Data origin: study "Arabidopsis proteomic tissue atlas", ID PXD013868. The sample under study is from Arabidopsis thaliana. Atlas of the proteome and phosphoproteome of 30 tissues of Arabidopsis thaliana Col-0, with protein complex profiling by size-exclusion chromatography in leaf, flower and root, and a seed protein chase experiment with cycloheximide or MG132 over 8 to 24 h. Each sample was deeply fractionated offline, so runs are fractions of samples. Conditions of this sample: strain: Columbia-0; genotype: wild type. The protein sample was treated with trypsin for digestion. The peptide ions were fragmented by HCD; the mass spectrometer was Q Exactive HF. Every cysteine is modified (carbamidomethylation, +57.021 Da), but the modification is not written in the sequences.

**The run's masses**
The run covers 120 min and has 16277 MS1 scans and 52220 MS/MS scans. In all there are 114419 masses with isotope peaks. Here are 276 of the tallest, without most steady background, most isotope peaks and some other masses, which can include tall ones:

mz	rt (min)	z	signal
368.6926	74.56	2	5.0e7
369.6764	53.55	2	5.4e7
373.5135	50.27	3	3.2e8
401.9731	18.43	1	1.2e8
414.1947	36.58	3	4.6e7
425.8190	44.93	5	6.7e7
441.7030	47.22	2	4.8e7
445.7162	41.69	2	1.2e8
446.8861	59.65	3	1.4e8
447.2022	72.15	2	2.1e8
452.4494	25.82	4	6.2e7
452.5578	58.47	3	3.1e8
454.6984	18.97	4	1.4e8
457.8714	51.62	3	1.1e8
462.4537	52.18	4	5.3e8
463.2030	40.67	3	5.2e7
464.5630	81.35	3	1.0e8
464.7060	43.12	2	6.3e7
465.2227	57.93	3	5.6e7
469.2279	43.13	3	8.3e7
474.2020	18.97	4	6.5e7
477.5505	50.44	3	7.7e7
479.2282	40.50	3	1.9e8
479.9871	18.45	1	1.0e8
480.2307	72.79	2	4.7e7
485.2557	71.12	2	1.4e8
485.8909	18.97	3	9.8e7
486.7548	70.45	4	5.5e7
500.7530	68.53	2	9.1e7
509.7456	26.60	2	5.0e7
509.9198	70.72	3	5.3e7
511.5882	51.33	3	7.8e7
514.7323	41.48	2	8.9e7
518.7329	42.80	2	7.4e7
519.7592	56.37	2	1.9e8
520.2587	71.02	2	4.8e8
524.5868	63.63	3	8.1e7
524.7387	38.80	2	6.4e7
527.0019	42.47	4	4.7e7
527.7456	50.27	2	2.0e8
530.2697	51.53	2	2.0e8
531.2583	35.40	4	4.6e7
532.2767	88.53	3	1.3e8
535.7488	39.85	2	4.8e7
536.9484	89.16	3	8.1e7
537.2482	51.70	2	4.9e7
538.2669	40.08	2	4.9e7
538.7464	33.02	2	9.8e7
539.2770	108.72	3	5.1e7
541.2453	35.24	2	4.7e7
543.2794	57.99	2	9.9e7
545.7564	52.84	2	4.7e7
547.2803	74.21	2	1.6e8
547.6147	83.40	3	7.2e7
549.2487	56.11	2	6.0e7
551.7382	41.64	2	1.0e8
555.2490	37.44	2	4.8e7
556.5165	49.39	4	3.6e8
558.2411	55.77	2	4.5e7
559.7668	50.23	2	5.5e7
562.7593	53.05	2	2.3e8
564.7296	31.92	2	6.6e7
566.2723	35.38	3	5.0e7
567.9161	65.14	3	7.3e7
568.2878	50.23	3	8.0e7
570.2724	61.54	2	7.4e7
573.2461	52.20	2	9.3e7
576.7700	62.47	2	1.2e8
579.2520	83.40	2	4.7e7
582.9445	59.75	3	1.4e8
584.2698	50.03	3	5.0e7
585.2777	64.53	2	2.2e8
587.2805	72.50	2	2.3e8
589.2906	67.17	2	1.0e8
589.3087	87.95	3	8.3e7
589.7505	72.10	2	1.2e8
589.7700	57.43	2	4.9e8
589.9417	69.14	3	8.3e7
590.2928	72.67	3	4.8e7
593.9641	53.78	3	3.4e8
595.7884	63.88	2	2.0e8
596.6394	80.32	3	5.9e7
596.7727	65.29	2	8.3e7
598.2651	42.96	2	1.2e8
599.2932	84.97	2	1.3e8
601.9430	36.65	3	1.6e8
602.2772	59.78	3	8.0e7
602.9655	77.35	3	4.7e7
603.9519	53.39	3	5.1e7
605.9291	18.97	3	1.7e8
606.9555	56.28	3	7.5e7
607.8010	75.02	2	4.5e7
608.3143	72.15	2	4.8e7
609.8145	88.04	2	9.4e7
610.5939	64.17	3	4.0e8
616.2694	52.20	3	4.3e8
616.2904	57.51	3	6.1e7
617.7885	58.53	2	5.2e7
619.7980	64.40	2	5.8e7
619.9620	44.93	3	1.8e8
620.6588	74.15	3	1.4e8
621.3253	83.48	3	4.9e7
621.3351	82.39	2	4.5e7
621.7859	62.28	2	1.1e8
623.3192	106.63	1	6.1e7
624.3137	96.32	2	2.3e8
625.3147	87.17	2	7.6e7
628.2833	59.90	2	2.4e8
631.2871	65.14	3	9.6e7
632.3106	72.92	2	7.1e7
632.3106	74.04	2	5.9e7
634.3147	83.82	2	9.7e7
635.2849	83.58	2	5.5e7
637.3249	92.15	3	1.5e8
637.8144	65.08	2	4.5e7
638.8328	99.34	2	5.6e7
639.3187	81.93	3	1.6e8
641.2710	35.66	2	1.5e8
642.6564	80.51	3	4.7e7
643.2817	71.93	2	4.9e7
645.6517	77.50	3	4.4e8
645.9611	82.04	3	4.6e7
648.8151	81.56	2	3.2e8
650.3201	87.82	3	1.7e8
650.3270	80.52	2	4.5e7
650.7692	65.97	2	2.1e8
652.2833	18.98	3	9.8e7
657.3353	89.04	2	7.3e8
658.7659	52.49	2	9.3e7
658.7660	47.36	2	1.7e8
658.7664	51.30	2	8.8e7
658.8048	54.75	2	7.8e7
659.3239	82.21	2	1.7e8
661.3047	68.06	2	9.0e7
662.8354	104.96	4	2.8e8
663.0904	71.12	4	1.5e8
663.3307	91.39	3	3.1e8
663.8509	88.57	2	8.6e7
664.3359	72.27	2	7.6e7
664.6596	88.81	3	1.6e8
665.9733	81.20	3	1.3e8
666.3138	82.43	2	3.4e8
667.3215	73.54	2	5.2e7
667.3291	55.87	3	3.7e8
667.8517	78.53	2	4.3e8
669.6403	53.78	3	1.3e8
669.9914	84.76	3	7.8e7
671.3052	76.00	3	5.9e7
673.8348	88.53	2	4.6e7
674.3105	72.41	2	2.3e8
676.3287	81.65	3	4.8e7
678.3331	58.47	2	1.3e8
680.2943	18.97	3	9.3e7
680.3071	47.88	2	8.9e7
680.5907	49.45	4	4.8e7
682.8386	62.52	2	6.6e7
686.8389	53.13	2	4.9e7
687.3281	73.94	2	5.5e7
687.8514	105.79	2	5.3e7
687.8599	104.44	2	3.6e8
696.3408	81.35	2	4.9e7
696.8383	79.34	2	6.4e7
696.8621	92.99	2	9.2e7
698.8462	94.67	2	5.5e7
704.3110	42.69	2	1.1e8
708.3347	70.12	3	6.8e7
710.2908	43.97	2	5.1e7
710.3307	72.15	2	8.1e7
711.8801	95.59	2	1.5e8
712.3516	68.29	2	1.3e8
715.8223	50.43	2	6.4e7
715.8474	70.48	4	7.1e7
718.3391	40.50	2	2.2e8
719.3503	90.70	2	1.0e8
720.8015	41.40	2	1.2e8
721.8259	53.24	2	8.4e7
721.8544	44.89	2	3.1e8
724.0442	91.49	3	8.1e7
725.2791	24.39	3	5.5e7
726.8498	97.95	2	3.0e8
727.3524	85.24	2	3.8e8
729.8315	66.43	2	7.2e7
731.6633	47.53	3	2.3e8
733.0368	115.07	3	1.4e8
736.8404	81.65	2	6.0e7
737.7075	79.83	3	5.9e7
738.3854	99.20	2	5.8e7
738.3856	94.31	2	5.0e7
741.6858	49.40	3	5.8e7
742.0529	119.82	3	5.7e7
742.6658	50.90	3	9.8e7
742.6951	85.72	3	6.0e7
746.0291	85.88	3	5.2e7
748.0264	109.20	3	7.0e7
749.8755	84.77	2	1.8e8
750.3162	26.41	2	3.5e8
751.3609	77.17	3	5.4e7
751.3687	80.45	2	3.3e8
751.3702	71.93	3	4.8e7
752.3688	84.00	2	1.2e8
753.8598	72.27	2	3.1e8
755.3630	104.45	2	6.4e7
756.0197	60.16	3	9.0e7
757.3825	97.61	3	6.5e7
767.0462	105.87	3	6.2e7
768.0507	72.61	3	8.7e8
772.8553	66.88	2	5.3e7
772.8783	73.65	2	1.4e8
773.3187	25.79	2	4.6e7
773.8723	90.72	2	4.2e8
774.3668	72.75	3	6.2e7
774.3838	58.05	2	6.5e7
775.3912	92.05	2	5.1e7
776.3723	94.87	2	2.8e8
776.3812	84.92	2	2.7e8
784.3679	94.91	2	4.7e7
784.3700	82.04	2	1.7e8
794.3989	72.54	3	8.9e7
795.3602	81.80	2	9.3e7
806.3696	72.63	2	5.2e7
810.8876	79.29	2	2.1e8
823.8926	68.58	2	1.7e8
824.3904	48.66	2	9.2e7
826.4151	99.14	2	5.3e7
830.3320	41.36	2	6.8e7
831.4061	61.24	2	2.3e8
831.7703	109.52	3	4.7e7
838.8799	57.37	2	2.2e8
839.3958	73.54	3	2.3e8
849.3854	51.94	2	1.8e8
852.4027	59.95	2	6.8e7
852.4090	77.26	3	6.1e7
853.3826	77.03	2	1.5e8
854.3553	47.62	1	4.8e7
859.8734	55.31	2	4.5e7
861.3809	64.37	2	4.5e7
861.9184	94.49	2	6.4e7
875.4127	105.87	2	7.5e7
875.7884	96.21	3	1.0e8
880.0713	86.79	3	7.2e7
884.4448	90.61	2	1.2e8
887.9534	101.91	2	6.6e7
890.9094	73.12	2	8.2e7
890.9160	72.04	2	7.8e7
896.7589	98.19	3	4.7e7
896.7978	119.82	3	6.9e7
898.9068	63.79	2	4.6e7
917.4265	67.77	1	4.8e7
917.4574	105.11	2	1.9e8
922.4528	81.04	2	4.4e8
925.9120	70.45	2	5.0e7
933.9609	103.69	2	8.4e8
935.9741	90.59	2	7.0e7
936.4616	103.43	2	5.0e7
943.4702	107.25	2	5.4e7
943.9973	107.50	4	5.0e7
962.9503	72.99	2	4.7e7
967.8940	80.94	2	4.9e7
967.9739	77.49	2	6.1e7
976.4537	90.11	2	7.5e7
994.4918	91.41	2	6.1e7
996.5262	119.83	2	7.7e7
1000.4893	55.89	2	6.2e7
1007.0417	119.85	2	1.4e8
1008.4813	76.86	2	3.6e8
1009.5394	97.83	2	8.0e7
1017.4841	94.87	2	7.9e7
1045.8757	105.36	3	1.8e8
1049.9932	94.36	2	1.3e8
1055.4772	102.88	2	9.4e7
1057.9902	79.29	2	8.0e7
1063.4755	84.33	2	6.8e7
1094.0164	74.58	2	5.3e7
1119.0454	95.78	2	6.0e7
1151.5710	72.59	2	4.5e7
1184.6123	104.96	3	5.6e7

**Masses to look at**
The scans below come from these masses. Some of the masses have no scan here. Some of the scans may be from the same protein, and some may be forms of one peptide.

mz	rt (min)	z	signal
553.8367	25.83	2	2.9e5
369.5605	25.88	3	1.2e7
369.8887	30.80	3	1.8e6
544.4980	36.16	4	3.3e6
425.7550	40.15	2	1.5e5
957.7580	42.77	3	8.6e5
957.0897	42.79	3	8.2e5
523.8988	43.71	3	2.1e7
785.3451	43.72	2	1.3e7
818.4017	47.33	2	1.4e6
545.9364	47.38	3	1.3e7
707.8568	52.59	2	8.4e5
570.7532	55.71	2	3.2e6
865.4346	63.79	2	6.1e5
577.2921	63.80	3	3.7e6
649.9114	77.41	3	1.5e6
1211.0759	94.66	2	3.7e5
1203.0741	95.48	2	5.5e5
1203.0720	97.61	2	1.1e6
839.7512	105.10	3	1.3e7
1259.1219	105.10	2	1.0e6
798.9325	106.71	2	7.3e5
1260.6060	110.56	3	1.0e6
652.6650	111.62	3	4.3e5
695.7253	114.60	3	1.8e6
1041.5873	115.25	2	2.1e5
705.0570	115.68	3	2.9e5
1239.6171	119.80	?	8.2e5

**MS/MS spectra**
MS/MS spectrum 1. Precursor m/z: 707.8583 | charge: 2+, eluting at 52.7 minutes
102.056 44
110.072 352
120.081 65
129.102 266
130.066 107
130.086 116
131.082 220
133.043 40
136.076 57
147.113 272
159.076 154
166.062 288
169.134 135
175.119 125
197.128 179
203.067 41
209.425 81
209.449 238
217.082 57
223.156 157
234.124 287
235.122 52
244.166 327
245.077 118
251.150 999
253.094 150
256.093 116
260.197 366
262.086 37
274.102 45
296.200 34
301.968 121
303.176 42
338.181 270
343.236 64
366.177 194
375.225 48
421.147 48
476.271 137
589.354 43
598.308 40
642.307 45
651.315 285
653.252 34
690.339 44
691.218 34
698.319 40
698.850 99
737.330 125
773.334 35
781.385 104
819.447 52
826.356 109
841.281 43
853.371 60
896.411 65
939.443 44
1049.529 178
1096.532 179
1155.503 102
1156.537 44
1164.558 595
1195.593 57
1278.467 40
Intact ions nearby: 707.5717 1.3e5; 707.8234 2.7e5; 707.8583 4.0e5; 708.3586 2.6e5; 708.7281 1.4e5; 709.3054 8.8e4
Candidate peptides:
1. LHDTETEITDLK (prob. 0.99)
From: WEB family protein At5g16730, chloroplastic (At5g16730, Q9LFE4)
Peak assignments:
- E immonium, 102.056
- H immonium, 110.072
- y1-H2O, 129.102
- y1-NH3, 130.086
- y1, 147.113
- internal DT, 217.082
- a2, 223.156
- b2, 251.150
- internal HD, 253.094
- y2, 260.197
- a3, 338.181
- b3, 366.177
- y3, 375.225
- y4, 476.271
- y5, 589.354
- y11-H2O 2+, 642.307
- y11 2+, 651.315
- precursor-H2O 2+, 698.850
- y7, 819.447
- b7, 826.356
- b8, 939.443
- y9, 1049.529
- b10, 1155.503
- y10, 1164.558

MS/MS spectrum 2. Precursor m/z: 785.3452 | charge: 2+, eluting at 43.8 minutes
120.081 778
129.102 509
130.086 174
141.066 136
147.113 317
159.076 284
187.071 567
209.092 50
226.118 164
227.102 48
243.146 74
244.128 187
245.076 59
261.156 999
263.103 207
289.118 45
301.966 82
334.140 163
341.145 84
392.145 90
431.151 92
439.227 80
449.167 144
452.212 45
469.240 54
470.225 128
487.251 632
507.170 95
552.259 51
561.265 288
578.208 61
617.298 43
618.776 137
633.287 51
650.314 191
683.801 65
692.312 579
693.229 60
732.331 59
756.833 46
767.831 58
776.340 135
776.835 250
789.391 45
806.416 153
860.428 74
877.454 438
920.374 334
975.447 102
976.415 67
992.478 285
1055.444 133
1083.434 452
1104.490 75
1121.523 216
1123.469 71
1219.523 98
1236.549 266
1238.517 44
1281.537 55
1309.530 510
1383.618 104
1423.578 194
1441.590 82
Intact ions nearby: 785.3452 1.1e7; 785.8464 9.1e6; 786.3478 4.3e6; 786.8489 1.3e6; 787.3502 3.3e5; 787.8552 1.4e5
Candidate peptides:
1. GEFDEDARYPENK (prob. 0.99)
From: Vacuolar protein sorting-associated protein 29 (VPS29, Q9STT2)
Peak assignments:
- F immonium, 120.081
- y1-H2O, 129.102
- y1-NH3, 130.086
- y1, 147.113
- a2, 159.076
- b2, 187.071
- internal PE-H2O, 209.092
- internal PE, 227.102
- y2-H2O, 243.146
- y2-NH3, 244.128
- internal DE, 245.076
- y2, 261.156
- internal FD, 263.103
- b3, 334.140
- internal PEN, 341.145
- internal EFD, 392.145
- b4-H2O, 431.151
- y7 2+, 439.227
- b4, 449.167
- y4-H2O, 469.240
- y4-NH3, 470.225
- y4, 487.251
- internal FDED, 507.170
- y9-H2O 2+, 552.259
- y9 2+, 561.265
- b5, 578.208
- y10 2+, 618.776
- y5-NH3, 633.287
- y5, 650.314
- y11-NH3 2+, 683.801
- y11 2+, 692.312
- b6, 693.229
- y12 2+, 756.833
- precursor-H2O 2+, 776.340
- precursor-NH3 2+, 776.835
- y6-NH3, 789.391
- y6, 806.416
- y7-NH3, 860.428
- y7, 877.454
- b8, 920.374
- y8-NH3, 975.447
- y8, 992.478
- a9, 1055.444
- b9, 1083.434
- y9-NH3, 1104.490
- y9, 1121.523
- y10-NH3, 1219.523
- y10, 1236.549
- a11, 1281.537
- b11, 1309.530
- y11, 1383.618
- b12, 1423.578

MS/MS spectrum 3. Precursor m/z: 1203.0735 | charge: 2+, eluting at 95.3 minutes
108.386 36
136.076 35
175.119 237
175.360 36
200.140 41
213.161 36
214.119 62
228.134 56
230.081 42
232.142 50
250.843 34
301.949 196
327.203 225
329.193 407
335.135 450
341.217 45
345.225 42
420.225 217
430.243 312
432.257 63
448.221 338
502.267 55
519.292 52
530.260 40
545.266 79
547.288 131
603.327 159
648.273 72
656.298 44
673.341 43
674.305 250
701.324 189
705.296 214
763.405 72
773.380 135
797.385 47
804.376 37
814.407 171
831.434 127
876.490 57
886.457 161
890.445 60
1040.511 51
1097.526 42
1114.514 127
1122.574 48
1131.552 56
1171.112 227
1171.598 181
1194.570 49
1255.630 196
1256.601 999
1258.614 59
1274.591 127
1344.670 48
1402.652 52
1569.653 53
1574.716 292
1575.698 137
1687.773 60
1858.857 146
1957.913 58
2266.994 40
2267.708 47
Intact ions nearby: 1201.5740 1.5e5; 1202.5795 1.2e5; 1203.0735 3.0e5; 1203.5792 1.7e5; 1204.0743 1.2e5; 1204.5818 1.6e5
Candidate peptides:
1. GYNIVGNIGDQW(ox)ADLVEDTPGR (prob. 0.70)
From: Vegetative storage protein 1 (VSP1, O49195) (or a close relative), if the peptide is right
Peak assignments:
- Y immonium, 136.076
- y1, 175.119
- internal NI-CO, 200.140
- internal IV, 213.161
- internal NI, 228.134
- y2, 232.142
- internal NIV, 327.203
- y3, 329.193
- b3, 335.135
- a4, 420.225
- y4, 430.243
- b4, 448.221
- a5, 519.292
- b5-NH3, 530.260
- y5, 545.266
- b5, 547.288
- y6-H2O, 656.298
- y6, 674.305
- b7-NH3, 701.324
- y7, 773.380
- b8-NH3, 814.407
- b8, 831.434
- y8, 886.457
- b11-NH3, 1114.514
- b11, 1131.552
- precursor-NH3 2+, 1194.570
- y11-H2O, 1256.601
- y11, 1274.591
- y12, 1402.652
- y14, 1574.716
- y15, 1687.773
- y17, 1858.857
- y18, 1957.913

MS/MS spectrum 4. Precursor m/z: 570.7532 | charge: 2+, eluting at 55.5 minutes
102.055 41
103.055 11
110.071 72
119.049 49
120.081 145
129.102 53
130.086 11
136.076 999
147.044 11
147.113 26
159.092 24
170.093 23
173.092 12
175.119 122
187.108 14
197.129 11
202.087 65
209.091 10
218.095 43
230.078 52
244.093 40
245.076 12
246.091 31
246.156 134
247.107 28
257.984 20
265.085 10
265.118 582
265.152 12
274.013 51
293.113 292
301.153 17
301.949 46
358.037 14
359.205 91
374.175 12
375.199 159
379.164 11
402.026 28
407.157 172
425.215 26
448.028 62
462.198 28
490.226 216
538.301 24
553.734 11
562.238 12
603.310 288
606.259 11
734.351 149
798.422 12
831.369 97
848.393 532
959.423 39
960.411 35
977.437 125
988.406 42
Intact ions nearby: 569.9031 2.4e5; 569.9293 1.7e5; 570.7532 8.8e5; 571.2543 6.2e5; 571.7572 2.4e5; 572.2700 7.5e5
Candidate peptides:
1. YENMLDEAR (prob. 0.99)
From: WEB family protein At5g16730, chloroplastic (At5g16730, Q9LFE4) (or a close relative)
Peak assignments:
- E immonium, 102.055
- Y immonium, 136.076
- y1, 175.119
- internal NM-CO, 218.095
- internal EN, 244.093
- internal DE, 245.076
- internal NM, 246.091
- y2, 246.156
- a2, 265.118
- b2, 293.113
- y3, 375.199
- a3, 379.164
- b3, 407.157
- y4, 490.226
- precursor-NH3 2+, 562.238
- y5, 603.310
- y6, 734.351
- y7-NH3, 831.369
- y7, 848.393
- y8-H2O, 959.423
- y8-NH3, 960.411
- y8, 977.437

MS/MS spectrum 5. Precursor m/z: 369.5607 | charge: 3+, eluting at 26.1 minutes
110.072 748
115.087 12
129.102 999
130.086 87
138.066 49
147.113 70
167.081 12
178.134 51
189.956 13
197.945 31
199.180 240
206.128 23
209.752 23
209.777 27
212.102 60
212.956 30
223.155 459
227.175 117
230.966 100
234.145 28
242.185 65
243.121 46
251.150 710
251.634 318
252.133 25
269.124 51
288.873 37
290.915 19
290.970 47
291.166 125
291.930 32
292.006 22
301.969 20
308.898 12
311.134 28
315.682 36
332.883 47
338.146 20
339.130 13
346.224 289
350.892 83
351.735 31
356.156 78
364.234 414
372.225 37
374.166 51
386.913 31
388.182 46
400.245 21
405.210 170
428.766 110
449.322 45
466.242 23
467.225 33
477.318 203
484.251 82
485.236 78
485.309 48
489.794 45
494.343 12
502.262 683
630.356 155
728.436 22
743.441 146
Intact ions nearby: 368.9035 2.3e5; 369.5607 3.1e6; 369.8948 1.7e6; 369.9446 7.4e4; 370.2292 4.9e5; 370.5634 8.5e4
Candidate peptides:
1. HLILKPNGSK (prob. 0.99)
From: Vegetative storage protein 1 (VSP1, O49195)
Peak assignments:
- H immonium, 110.072
- y1-H2O, 129.102
- y1-NH3, 130.086
- y1, 147.113
- internal LI-CO, 199.180
- internal PN, 212.102
- a2, 223.155
- internal LI, 227.175
- y2, 234.145
- internal LK, 242.185
- y5-NH3 2+, 243.121
- b2, 251.150
- y5 2+, 251.634
- internal PNG, 269.124
- y3, 291.166
- y6 2+, 315.682
- b3-H2O, 346.224
- b6 2+, 351.735
- internal PNGS, 356.156
- b3, 364.234
- y7 2+, 372.225
- y4-NH3, 388.182
- b7-NH3 2+, 400.245
- y4, 405.210
- y8 2+, 428.766
- a4, 449.322
- b4, 477.318
- y5-H2O, 484.251
- y5-NH3, 485.236
- y9 2+, 485.309
- y5, 502.262
- y6, 630.356
- y7, 743.441

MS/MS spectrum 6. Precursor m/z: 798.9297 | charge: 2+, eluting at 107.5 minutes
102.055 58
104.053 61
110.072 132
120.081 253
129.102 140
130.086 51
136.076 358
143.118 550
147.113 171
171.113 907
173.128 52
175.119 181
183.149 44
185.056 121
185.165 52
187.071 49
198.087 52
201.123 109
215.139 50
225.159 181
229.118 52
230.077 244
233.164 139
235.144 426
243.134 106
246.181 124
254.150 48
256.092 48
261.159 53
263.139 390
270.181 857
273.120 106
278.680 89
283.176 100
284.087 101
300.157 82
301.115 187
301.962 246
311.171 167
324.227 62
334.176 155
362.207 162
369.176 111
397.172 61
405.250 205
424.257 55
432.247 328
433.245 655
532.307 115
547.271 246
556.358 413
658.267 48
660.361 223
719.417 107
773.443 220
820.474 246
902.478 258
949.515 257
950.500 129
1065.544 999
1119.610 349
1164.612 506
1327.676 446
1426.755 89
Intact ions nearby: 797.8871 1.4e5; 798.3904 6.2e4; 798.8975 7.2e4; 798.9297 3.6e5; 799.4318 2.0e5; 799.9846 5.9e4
Candidate peptides:
1. AVVYVYELIDGEVK (prob. 0.99)
From: Vacuolar protein sorting-associated protein 29 (VPS29, Q9STT2)
Peak assignments:
- E immonium, 102.055
- y1-H2O, 129.102
- y1-NH3, 130.086
- Y immonium, 136.076
- a2, 143.118
- y1, 147.113
- b2, 171.113
- internal GE, 187.071
- internal ID-CO, 201.123
- internal EL-CO, 215.139
- internal ID, 229.118
- internal VY-CO, 235.144
- internal EL, 243.134
- y2, 246.181
- internal VY, 263.139
- b3, 270.181
- internal VVY, 362.207
- a4, 405.250
- y4, 432.247
- b4, 433.245
- b5, 532.307
- y5, 547.271
- y6, 660.361
- y7, 773.443
- y8, 902.478
- y9, 1065.544
- y10, 1164.612
- y11, 1327.676
- y12, 1426.755

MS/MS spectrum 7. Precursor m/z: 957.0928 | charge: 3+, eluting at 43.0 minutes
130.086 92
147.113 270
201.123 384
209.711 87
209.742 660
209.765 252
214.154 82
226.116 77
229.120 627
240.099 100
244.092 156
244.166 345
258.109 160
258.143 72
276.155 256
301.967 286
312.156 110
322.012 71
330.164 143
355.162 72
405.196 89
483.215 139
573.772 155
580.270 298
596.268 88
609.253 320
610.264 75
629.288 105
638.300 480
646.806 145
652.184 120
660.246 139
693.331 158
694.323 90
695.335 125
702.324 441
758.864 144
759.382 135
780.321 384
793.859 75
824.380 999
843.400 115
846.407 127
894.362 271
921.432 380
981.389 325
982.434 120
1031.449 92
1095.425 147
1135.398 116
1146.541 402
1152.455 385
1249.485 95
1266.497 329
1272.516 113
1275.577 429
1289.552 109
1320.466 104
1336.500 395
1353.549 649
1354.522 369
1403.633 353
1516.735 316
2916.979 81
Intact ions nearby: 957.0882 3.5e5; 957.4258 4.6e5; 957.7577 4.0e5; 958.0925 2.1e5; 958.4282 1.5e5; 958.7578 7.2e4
Candidate peptides:
1. VETLDHEPPQEQISNGNSNGNGM(ox)EEK (prob. 0.99)
From: WEB family protein At5g16730, chloroplastic (At5g16730, Q9LFE4)
Peak assignments:
- y1-NH3, 130.086
- y1, 147.113
- a2, 201.123
- internal PQ, 226.116
- b2, 229.120
- internal QE-H2O, 240.099
- internal QE, 258.109
- y2-H2O, 258.143
- y2, 276.155
- b3-H2O, 312.156
- b3, 330.164
- internal PQE, 355.162
- y3, 405.196
- internal PQEQ, 483.215
- b10 2+, 573.772
- internal PPQEQ, 580.270
- y5, 609.253
- b11-H2O 2+, 629.288
- b11 2+, 638.300
- b12-H2O 2+, 693.331
- b6, 695.335
- b12 2+, 702.324
- b13 2+, 758.864
- y7, 780.321
- b14-NH3 2+, 793.859
- b7, 824.380
- y8, 894.362
- b8, 921.432
- y9, 981.389
- y10, 1095.425
- b10, 1146.541
- y11, 1152.455
- y12-NH3, 1249.485
- y12, 1266.497
- b11, 1275.577
- y13-NH3, 1336.500
- y13, 1353.549
- b12, 1403.633
- b13, 1516.735

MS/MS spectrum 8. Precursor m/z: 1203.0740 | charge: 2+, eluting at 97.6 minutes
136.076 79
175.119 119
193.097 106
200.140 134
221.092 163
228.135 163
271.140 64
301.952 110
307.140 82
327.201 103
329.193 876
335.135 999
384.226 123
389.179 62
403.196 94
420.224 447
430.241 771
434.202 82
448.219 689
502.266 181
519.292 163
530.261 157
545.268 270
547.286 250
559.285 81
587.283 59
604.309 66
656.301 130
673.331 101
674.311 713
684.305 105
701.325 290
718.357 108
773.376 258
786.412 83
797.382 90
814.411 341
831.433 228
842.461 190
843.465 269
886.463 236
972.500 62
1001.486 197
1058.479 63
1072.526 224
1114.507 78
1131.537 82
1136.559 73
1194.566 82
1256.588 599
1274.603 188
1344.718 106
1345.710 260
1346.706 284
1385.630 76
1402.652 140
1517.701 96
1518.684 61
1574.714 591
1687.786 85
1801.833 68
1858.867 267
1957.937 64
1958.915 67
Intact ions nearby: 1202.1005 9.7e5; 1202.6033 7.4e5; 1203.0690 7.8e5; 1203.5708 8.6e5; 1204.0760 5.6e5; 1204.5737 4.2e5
Candidate peptides:
1. GYNIVGNIGDQW(ox)ADLVEDTPGR (prob. 0.90)
From: Vegetative storage protein 1 (VSP1, O49195) (or a close relative)
Peak assignments:
- Y immonium, 136.076
- y1, 175.119
- a2, 193.097
- internal NI-CO, 200.140
- b2, 221.092
- internal NI, 228.135
- internal VGN, 271.140
- a3, 307.140
- internal NIV, 327.201
- y3, 329.193
- b3, 335.135
- internal NIVG, 384.226
- a4, 420.224
- y4, 430.241
- b4, 448.219
- a5, 519.292
- b5-NH3, 530.261
- y5, 545.268
- b5, 547.286
- b6-NH3, 587.283
- b6, 604.309
- y6-H2O, 656.301
- y6, 674.311
- b7-NH3, 701.325
- b7, 718.357
- y7, 773.376
- b8-NH3, 814.411
- b8, 831.433
- y8, 886.463
- y9, 1001.486
- y10, 1072.526
- b11-NH3, 1114.507
- b11, 1131.537
- precursor-NH3 2+, 1194.566
- y11-H2O, 1256.588
- y11, 1274.603
- y12-NH3, 1385.630
- y12, 1402.652
- y13, 1517.701
- y14, 1574.714
- y15, 1687.786
- y16, 1801.833
- y17, 1858.867
- y18, 1957.937

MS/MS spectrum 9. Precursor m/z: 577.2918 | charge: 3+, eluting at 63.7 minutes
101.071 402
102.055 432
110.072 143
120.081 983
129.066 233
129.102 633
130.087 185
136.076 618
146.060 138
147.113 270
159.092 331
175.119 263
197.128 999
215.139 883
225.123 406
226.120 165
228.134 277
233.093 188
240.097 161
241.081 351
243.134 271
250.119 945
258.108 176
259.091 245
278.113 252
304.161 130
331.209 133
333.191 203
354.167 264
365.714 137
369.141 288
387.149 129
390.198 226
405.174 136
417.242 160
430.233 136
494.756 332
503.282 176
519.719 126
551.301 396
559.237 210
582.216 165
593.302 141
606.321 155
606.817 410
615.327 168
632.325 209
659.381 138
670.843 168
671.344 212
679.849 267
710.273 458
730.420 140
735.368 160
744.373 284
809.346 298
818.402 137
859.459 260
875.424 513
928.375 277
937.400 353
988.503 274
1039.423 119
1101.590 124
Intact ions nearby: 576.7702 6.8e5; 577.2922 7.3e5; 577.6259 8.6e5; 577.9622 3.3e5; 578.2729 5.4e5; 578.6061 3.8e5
Candidate peptides:
1. ELEEQLEEANKLER (prob. 0.99)
From: WEB family protein At5g16730, chloroplastic (At5g16730, Q9LFE4)
Peak assignments:
- Q immonium, 101.071
- a1, 102.055
- y1, 175.119
- a2, 215.139
- b2-H2O, 225.123
- b2, 243.134
- y2, 304.161
- b3-H2O, 354.167
- y6 2+, 365.714
- internal EEQ-H2O, 369.141
- internal EEQ, 387.149
- y3, 417.242
- y7 2+, 430.233
- y8 2+, 494.756
- y9 2+, 551.301
- y10-H2O 2+, 606.321
- y10-NH3 2+, 606.817
- y10 2+, 615.327
- y5, 659.381
- y11-H2O 2+, 670.843
- y11-H2O 2+ isotope, 671.344
- y11 2+, 679.849
- y6, 730.420
- y12-H2O 2+, 735.368
- y12 2+, 744.373
- y7, 859.459
- y8, 988.503
- y9, 1101.590
Probable co-eluting peptide: NYGWEINEK, charge 2, m/z 576.77; its peaks: y1 147.113, b2 278.113, y3 390.198, y4 503.282, y5 632.325, y6 818.402, y7 875.424

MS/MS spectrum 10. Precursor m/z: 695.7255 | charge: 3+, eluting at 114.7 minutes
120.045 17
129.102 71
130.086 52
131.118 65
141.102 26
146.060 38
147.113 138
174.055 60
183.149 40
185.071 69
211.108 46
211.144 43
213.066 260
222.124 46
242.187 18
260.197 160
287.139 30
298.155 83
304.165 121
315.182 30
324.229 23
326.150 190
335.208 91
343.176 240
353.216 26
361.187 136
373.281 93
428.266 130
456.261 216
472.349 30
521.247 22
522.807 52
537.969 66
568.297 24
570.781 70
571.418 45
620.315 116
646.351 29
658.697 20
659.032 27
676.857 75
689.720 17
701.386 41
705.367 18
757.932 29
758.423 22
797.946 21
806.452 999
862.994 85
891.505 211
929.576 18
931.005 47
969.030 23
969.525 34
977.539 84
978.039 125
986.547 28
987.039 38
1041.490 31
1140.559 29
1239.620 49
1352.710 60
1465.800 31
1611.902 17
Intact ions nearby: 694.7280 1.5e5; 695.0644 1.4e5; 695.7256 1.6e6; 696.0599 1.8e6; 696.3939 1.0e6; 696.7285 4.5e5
Candidate peptides:
1. IW(kyn)GIPLLEDDRSDVVLLK (prob. 0.90)
From: Patellin-3 (PATL3, Q56Z59)
Peak assignments:
- y1-H2O, 129.102
- y1-NH3, 130.086
- y1, 147.113
- internal IP-CO, 183.149
- internal IP, 211.144
- y2-H2O, 242.187
- y2, 260.197
- b2, 304.165
- internal IPL, 324.229
- b3-H2O, 343.176
- b3, 361.187
- y3, 373.281
- b4-H2O, 456.261
- y4, 472.349
- y9 2+, 522.807
- internal PLLED, 568.297
- y5, 571.418
- precursor-H2O 3+, 689.720
- y12 2+, 701.386
- y13 2+, 757.932
- y14-NH3 2+, 797.946
- y14 2+, 806.452
- y15 2+, 862.994
- y16 2+, 891.505
- y8, 929.576
- y17-H2O 2+, 977.539
- y17-H2O 2+ isotope, 978.039
- y17 2+, 986.547
- y14, 1611.902

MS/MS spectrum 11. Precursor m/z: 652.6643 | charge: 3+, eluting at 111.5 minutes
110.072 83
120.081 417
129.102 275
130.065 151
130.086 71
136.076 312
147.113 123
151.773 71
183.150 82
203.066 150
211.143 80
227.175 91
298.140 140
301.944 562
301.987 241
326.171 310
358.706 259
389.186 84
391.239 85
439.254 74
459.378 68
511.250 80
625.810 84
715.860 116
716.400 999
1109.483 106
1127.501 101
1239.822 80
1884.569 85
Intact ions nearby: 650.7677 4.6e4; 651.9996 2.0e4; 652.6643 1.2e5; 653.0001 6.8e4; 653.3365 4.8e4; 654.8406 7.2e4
Candidate peptides:
1. DSLPLHFDDSLPLDIMK (prob. 0.90)
From: Probable protein phosphatase 2C 51 (At3g63340, Q93YS2)
Peak assignments:
- H immonium, 110.072
- F immonium, 120.081
- y1-H2O, 129.102
- y1-NH3, 130.086
- y1, 147.113
- internal LP-CO, 183.150
- b2, 203.066
- internal LP, 211.143
- b3-H2O, 298.140
- internal PLD, 326.171
- y6 2+, 358.706
- y3, 391.239
- internal LPLD, 439.254
- y12 2+, 715.860
- y6, 716.400
- b10-H2O, 1109.483
- b10, 1127.501

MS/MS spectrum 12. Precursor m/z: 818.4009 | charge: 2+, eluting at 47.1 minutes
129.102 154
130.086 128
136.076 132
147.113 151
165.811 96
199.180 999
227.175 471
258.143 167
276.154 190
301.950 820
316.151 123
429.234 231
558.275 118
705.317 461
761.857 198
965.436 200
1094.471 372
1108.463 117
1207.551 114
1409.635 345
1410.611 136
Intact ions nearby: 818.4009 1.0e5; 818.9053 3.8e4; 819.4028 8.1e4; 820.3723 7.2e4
Candidate peptides:
1. LLSDLESSKEEEEK (prob. 0.99)
From: WEB family protein At5g16730, chloroplastic (At5g16730, Q9LFE4)
Peak assignments:
- y1-H2O, 129.102
- y1-NH3, 130.086
- y1, 147.113
- a2, 199.180
- b2, 227.175
- y2-H2O, 258.143
- y2, 276.154
- internal LSD, 316.151
- b4, 429.234
- y12 2+, 705.317
- y13 2+, 761.857
- y8, 965.436
- y9, 1094.471
- y10, 1207.551
- y12, 1409.635

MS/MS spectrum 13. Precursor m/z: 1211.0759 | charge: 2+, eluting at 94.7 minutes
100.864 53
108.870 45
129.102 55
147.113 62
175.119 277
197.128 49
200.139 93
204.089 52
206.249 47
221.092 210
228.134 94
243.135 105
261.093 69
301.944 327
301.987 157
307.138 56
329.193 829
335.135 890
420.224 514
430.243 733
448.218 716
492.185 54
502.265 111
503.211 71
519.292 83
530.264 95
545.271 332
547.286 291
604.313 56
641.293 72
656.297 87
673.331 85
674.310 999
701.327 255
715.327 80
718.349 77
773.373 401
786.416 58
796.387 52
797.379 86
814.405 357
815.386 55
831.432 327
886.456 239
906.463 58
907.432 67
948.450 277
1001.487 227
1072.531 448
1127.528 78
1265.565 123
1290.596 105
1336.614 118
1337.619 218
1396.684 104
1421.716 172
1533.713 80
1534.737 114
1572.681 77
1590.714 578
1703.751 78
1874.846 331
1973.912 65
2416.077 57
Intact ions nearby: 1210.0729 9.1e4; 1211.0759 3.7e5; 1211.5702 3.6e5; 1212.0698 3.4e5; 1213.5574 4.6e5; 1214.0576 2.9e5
Against scan 8, the neutral mass is about 16.00 Da heavier. Shared peaks include that scan's y3, y4, y5, y6, y7, y8, y9 and y10. Shifted by that mass: that scan's y11 to 1290.596, y14 to 1590.714, y17 to 1874.846, y18 to 1973.912.
Candidate peptides:
1. GYNIVGNIGDQW(diox)ADLVEDTPGR (prob. 0.90)
From: Vegetative storage protein 1 (VSP1, O49195) (or a close relative)
Peak assignments:
- y1, 175.119
- internal NI-CO, 200.139
- b2, 221.092
- internal NI, 228.134
- a3, 307.138
- y3, 329.193
- b3, 335.135
- a4, 420.224
- y4, 430.243
- b4, 448.218
- a5, 519.292
- b5-NH3, 530.264
- y5, 545.271
- b5, 547.286
- b6, 604.313
- y6-H2O, 656.297
- y6, 674.310
- b7-NH3, 701.327
- b7, 718.349
- y7, 773.373
- b8-NH3, 814.405
- b8, 831.432
- y8, 886.456
- y9, 1001.487
- y10, 1072.531
- y11, 1290.596
- y14-H2O, 1572.681
- y14, 1590.714
- y17, 1874.846
- y18, 1973.912

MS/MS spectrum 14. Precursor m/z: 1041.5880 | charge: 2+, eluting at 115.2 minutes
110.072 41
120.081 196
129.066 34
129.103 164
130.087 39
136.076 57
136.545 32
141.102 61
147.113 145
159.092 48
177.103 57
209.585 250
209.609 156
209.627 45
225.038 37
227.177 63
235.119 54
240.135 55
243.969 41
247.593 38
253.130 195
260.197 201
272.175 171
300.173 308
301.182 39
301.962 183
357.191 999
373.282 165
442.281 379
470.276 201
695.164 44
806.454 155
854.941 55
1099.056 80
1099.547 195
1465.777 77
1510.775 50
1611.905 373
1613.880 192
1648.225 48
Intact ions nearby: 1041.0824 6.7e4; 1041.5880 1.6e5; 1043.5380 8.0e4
Candidate peptides:
1. IWGIPLLEDDRSDVVLLK isolated at M+1 (prob. 0.90)
From: Patellin-3 (PATL3, Q56Z59)
Peak assignments:
- y1-H2O, 129.103
- y1-NH3, 130.087
- y1, 147.113
- W immonium, 159.092
- internal LL, 227.177
- y2, 260.197
- a2, 272.175
- b2, 300.173
- b3, 357.191
- y3, 373.282
- a4, 442.281
- b4, 470.276
- y14 2+, 806.454
- b15 2+, 854.941
- b13, 1510.775
- y14, 1611.905

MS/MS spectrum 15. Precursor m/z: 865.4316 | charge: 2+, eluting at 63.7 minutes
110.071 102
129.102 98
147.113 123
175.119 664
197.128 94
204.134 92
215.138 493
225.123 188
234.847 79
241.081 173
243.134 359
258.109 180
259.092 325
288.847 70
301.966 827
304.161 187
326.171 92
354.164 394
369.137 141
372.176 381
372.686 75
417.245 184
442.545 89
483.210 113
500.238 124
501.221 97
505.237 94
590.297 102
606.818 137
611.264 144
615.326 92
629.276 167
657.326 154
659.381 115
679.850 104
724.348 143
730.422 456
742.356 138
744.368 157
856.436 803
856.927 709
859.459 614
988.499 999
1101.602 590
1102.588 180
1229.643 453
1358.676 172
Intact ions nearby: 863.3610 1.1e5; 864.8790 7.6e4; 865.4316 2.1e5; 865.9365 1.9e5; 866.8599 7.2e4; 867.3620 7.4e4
Same neutral mass as scan 9, at another charge and at about the same time. The peaks in common include that scan's y5, y6, y7, y8, y9, y10 2+, y11 2+ and y12 2+.
Candidate peptides:
1. ELEEQLEEANKLER (prob. 0.99)
From: WEB family protein At5g16730, chloroplastic (At5g16730, Q9LFE4)
Peak assignments:
- y1, 175.119
- a2, 215.138
- b2-H2O, 225.123
- internal EE-H2O, 241.081
- b2, 243.134
- internal EQ, 258.109
- internal EE, 259.092
- y2, 304.161
- b3-H2O, 354.164
- b3, 372.176
- y3, 417.245
- b4-H2O, 483.210
- internal LEEQ, 500.238
- b4, 501.221
- y10-NH3 2+, 606.818
- b5-H2O, 611.264
- y10 2+, 615.326
- b5, 629.276
- y5, 659.381
- y11 2+, 679.850
- b6-H2O, 724.348
- y6, 730.422
- b6, 742.356
- y12 2+, 744.368
- precursor-H2O 2+, 856.436
- precursor-NH3 2+, 856.927
- y7, 859.459
- y8, 988.499
- y9, 1101.602
- y10, 1229.643
- y11, 1358.676

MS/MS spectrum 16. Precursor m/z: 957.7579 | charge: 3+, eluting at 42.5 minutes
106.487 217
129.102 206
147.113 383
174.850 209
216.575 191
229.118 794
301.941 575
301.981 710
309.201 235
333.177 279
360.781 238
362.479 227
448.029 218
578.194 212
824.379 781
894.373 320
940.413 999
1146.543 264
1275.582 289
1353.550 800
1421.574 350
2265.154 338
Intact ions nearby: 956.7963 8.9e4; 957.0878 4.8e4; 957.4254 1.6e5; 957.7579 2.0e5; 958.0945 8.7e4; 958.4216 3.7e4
Candidate peptides:
1. VETLDHEPPQEQISNGNSNGNGM(ox)EEK isolated at M+2 (prob. 0.85)
From: WEB family protein At5g16730, chloroplastic (At5g16730, Q9LFE4)
Peak assignments:
- y1-H2O, 129.102
- y1, 147.113
- b2, 229.118
- b7, 824.379
- y8, 894.373
- b10, 1146.543
- b11, 1275.582

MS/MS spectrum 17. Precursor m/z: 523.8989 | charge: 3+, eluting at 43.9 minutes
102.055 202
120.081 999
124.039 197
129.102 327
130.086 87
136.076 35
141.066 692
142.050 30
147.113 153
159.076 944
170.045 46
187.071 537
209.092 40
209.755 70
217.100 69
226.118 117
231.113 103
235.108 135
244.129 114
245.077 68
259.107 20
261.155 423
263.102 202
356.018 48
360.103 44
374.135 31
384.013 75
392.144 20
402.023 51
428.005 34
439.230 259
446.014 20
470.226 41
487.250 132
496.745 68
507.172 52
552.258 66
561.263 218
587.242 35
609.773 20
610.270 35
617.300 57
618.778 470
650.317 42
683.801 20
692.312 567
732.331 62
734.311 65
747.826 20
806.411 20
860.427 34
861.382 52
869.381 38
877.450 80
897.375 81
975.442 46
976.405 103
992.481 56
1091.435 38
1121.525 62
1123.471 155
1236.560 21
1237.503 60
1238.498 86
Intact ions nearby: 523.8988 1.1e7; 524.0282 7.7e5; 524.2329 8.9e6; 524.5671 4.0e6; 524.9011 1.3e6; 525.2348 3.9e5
Same neutral mass as scan 2, at another charge and at about the same time. Shared peaks include scan 2's y6, y7, y7 2+, y8, y9, y9 2+, y10 2+ and y11 2+.
Candidate peptides:
1. GEFDEDARYPENK (prob. 0.99)
From: Vacuolar protein sorting-associated protein 29 (VPS29, Q9STT2)
Peak assignments:
- E immonium, 102.055
- F immonium, 120.081
- y1-H2O, 129.102
- y1-NH3, 130.086
- Y immonium, 136.076
- y1, 147.113
- a2, 159.076
- b2, 187.071
- internal FD-CO, 235.108
- y4 2+, 244.129
- internal DE, 245.077
- y2, 261.155
- internal FD, 263.102
- internal DED, 360.103
- internal EFD-H2O, 374.135
- internal EFD, 392.144
- y7 2+, 439.230
- y4-NH3, 470.226
- y4, 487.250
- y8 2+, 496.745
- internal FDED, 507.172
- y9-H2O 2+, 552.258
- y9 2+, 561.263
- y10-H2O 2+, 609.773
- y10-NH3 2+, 610.270
- y10 2+, 618.778
- y5, 650.317
- y11-NH3 2+, 683.801
- y11 2+, 692.312
- y12-H2O 2+, 747.826
- y6, 806.411
- y7-NH3, 860.427
- y7, 877.450
- y8, 992.481
- y9, 1121.525

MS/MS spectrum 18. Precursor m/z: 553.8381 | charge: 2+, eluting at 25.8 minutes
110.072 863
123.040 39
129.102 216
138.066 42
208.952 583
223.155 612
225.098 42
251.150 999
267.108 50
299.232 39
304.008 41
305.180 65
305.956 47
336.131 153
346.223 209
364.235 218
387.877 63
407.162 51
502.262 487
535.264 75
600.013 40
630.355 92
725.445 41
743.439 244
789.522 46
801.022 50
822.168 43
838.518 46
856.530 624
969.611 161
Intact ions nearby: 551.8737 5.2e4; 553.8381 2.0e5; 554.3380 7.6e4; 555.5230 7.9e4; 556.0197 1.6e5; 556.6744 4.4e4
The same neutral mass as scan 5, in a different charge state and at about the same time. Shared peaks include that scan's b2, b3, y5, y6 and y7.
Candidate peptides:
1. HLILKPNGSK (prob. 0.99)
From: Vegetative storage protein 1 (VSP1, O49195)
Peak assignments:
- H immonium, 110.072
- y1-H2O, 129.102
- a2, 223.155
- b2, 251.150
- b3-H2O, 346.223
- b3, 364.235
- y5, 502.262
- y6, 630.355
- y7, 743.439
- y8-H2O, 838.518
- y8, 856.530
- y9, 969.611

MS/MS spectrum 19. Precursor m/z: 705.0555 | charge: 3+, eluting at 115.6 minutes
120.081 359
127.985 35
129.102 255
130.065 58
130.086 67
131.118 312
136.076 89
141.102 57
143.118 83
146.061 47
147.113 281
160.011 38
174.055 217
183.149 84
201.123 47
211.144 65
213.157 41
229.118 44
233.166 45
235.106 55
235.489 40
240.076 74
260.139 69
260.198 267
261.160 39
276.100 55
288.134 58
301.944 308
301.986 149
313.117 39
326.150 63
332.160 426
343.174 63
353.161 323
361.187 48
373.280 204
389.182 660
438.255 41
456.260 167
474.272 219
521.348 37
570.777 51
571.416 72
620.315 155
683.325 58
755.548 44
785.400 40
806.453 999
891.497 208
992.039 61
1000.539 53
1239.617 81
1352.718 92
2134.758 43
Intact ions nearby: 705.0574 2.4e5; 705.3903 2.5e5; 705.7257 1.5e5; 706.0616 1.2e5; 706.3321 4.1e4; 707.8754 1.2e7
Candidate peptides:
1. IW(diox)GIPLLEDDRSDVVLLK (prob. 0.40)
From: Patellin-3 (PATL3, Q56Z59), if the peptide is right
Peak assignments:
- y1-H2O, 129.102
- y1-NH3, 130.086
- y1, 147.113
- internal IP-CO, 183.149
- internal IP, 211.144
- y2, 260.198
- internal W(diox)G, 276.100
- b2, 332.160
- a3, 361.187
- y3, 373.280
- b3, 389.182
- y5, 571.416
- internal PLLEDD, 683.325
- y14 2+, 806.453
- y16 2+, 891.497
- y17 2+, 1000.539

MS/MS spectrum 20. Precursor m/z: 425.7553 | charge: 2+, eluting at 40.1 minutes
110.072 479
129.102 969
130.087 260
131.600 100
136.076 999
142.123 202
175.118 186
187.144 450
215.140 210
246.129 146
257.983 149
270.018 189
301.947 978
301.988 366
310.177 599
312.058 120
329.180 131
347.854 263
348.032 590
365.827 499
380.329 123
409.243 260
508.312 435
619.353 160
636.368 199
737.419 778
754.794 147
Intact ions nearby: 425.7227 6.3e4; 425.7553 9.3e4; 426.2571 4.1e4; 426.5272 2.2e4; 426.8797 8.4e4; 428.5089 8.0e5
Candidate peptides:
1. LTQVVYK (prob. 0.99)
From: Vegetative storage protein 1 (VSP1, O49195)
Peak assignments:
- y1-H2O, 129.102
- y1-NH3, 130.087
- Y immonium, 136.076
- a2, 187.144
- b2, 215.140
- y2, 310.177
- internal TQV, 329.180
- y3, 409.243
- y4, 508.312
- y5-NH3, 619.353
- y5, 636.368
- y6, 737.419

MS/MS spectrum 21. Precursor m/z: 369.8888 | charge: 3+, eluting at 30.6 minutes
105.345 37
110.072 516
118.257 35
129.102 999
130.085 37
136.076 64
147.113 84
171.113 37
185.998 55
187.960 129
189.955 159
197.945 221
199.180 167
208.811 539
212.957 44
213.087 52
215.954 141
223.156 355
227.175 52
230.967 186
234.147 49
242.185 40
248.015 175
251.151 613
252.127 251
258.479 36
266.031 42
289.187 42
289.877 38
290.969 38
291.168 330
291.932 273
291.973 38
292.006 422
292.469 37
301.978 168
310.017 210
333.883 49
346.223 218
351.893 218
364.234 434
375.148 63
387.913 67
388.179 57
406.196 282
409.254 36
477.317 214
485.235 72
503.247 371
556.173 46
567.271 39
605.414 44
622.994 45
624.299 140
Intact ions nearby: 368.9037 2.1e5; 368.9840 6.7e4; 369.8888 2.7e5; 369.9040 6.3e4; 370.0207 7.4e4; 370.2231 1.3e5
Relative to scan 18, this peptide measures about 0.98 Da heavier. Recurring here: scan 18's b2 and b3. Moved by the same mass: that scan's y5 to 503.247.
Candidate peptides:
1. HLILKPN(deam)GSK (prob. 0.99)
From: Vegetative storage protein 1 (VSP1, O49195)
Peak assignments:
- H immonium, 110.072
- y1-H2O, 129.102
- y1-NH3, 130.085
- y1, 147.113
- internal LI-CO, 199.180
- internal PN(deam), 213.087
- a2, 223.156
- internal LI, 227.175
- y2, 234.147
- internal LK, 242.185
- b2, 251.151
- y5 2+, 252.127
- y3, 291.168
- b3-H2O, 346.223
- b3, 364.234
- y4-H2O, 388.179
- y4, 406.196
- b7 2+, 409.254
- b4, 477.317
- y5-H2O, 485.235
- y5, 503.247
- b5, 605.414

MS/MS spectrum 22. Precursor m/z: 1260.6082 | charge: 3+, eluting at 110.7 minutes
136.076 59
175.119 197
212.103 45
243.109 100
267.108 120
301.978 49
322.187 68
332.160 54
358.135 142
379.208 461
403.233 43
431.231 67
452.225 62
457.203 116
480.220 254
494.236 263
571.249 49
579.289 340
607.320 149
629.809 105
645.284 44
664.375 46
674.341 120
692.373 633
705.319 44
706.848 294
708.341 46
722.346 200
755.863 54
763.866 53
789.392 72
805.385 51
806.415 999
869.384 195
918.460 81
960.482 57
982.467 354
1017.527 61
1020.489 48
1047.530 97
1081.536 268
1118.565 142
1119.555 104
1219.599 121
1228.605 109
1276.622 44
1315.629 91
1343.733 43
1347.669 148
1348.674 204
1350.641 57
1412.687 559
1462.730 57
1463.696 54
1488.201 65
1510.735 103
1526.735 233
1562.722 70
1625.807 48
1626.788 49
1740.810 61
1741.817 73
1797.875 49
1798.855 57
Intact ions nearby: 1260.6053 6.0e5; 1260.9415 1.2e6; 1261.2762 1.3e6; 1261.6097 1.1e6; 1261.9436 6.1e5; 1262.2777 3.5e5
Candidate peptides:
1. HEGGVVINPGSATGAYSSINQDVNPSFVLM(ox)DIDGFR (prob. 0.99)
From: Vacuolar protein sorting-associated protein 29 (VPS29, Q9STT2)
Peak assignments:
- Y immonium, 136.076
- y1, 175.119
- internal NP, 212.103
- internal NQ, 243.109
- b2, 267.108
- y2, 322.187
- internal PSF, 332.160
- internal NQD, 358.135
- y3, 379.208
- internal PSFV, 431.231
- a5, 452.225
- internal NQDV, 457.203
- b5, 480.220
- y4, 494.236
- b6, 579.289
- y5, 607.320
- b14-H2O 2+, 629.809
- a7, 664.375
- b15 2+, 674.341
- b7, 692.373
- y6-NH3, 705.319
- y12 2+, 706.848
- y6, 722.346
- b16 2+, 755.863
- y13 2+, 763.866
- b8-NH3, 789.392
- y7-CH4SO, 805.385
- b8, 806.415
- y7, 869.384
- b10, 960.482
- y8, 982.467
- b21 2+, 1020.489
- b11, 1047.530
- y9, 1081.536
- b12, 1118.565
- b13, 1219.599
- y10, 1228.605
- b14, 1276.622
- y11, 1315.629
- b15, 1347.669
- b15 isotope, 1348.674
- y12, 1412.687
- y13-CH4SO, 1462.730
- b16, 1510.735
- y13, 1526.735
- y14, 1625.807
- y15, 1740.810
- y15 isotope, 1741.817
- b19, 1797.875

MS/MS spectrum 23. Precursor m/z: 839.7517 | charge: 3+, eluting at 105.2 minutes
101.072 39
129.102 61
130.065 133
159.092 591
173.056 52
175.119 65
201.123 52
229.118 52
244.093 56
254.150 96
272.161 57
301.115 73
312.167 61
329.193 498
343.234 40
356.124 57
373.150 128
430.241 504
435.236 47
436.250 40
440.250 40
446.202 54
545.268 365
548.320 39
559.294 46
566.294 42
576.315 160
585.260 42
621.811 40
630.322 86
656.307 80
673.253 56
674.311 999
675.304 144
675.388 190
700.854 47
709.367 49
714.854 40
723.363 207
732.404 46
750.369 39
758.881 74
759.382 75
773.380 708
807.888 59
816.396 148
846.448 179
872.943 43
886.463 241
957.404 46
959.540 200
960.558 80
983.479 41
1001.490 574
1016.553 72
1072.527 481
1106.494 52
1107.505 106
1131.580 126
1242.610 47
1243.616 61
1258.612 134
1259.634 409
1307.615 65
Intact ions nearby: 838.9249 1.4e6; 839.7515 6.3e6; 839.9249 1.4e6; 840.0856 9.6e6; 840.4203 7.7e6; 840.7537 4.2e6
Compared with scan 13, this peptide measures about 96.10 Da heavier. Shared peaks include that scan's y3, y4, y5, y6, y7, y8, y9 and y10.
Candidate peptides:
1. KGYNIVGNIGDQWADLVEDTPGR (prob. 0.99)
From: Vegetative storage protein 1 (VSP1, O49195) (or a close relative)
Peak assignments:
- Q immonium, 101.072
- W immonium, 159.092
- internal GD, 173.056
- y1, 175.119
- internal DL-CO, 201.123
- internal DL, 229.118
- internal DQ, 244.093
- internal GDQ, 301.115
- y3-NH3, 312.167
- y3, 329.193
- internal WAD, 373.150
- y4, 430.241
- b4-NH3, 446.202
- y5, 545.268
- a5, 548.320
- b11 2+, 566.294
- b5, 576.315
- b12-NH3 2+, 621.811
- b12 2+, 630.322
- y6-H2O, 656.307
- y6, 674.311
- b6, 675.388
- b13-NH3 2+, 714.854
- b13 2+, 723.363
- b7, 732.404
- b14-NH3 2+, 750.369
- b14 2+, 758.881
- b14 2+ isotope, 759.382
- y7, 773.380
- b15-NH3 2+, 807.888
- b15 2+, 816.396
- b8, 846.448
- b16 2+, 872.943
- y8, 886.463
- b9, 959.540
- y9-H2O, 983.479
- y9, 1001.490
- b10, 1016.553
- y10, 1072.527
- b11, 1131.580
- b12-NH3, 1242.610
- b12-NH3 isotope, 1243.616
- y11, 1258.612
- b12, 1259.634

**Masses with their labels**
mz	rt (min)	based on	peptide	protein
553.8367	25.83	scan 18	HLILKPNGSK	VSP1
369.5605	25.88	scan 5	HLILKPNGSK	VSP1
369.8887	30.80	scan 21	HLILKPN(deam)GSK	VSP1
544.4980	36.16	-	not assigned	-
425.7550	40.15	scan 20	LTQVVYK	VSP1
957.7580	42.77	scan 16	VETLDHEPPQEQISNGNSNGNGM(ox)EEK isolated at M+2	At5g16730
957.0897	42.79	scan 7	VETLDHEPPQEQISNGNSNGNGM(ox)EEK	At5g16730
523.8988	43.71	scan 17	GEFDEDARYPENK	VPS29
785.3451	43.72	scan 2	GEFDEDARYPENK	VPS29
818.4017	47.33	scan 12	LLSDLESSKEEEEK	At5g16730
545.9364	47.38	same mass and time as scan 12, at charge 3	LLSDLESSKEEEEK	At5g16730
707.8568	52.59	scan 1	LHDTETEITDLK	At5g16730
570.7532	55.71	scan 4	YENMLDEAR	At5g16730 (or a close relative)
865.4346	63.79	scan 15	ELEEQLEEANKLER	At5g16730
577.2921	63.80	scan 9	ELEEQLEEANKLER	At5g16730
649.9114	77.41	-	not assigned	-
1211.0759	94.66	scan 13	GYNIVGNIGDQW(diox)ADLVEDTPGR	VSP1 (or a close relative)
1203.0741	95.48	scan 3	GYNIVGNIGDQW(ox)ADLVEDTPGR (uncertain)	VSP1 (or a close relative), if the peptide is right
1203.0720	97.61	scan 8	GYNIVGNIGDQW(ox)ADLVEDTPGR	VSP1 (or a close relative)
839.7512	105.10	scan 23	KGYNIVGNIGDQWADLVEDTPGR	VSP1 (or a close relative)
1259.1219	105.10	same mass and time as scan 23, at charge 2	KGYNIVGNIGDQWADLVEDTPGR	VSP1 (or a close relative)
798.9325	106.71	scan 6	AVVYVYELIDGEVK	VPS29
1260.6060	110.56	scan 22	HEGGVVINPGSATGAYSSINQDVNPSFVLM(ox)DIDGFR	VPS29
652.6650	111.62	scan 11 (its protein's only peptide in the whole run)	DSLPLHFDDSLPLDIMK	At3g63340 (rests on one peptide)
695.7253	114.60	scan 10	IW(kyn)GIPLLEDDRSDVVLLK	PATL3
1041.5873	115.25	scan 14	IWGIPLLEDDRSDVVLLK isolated at M+1	PATL3
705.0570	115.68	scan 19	IW(diox)GIPLLEDDRSDVVLLK (only a guess)	PATL3, if the peptide is right
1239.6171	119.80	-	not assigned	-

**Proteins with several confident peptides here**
- Scans 1, 4, 7, 9, 12, 15 and 16: 5 peptides of WEB family protein At5g16730, chloroplastic (At5g16730, Q9LFE4). These scans cover residues 328-341, 361-372, 448-461, 513-521 and 710-735 of its 853 residues. 1 of the peptides could also come from a close relative.
- Scans 2, 6, 17 and 22: 3 peptides of Vacuolar protein sorting-associated protein 29 (VPS29, Q9STT2). These scans cover residues 62-74 and 125-174 of its 190 residues.
- Scans 5, 8, 13, 18, 20, 21 and 23: 4 peptides of Vegetative storage protein 1 (VSP1, O49195). These scans cover residues 209-225 and 235-257 of its 270 residues. 2 of the peptides could also come from a close relative. Scan 3 may belong here too.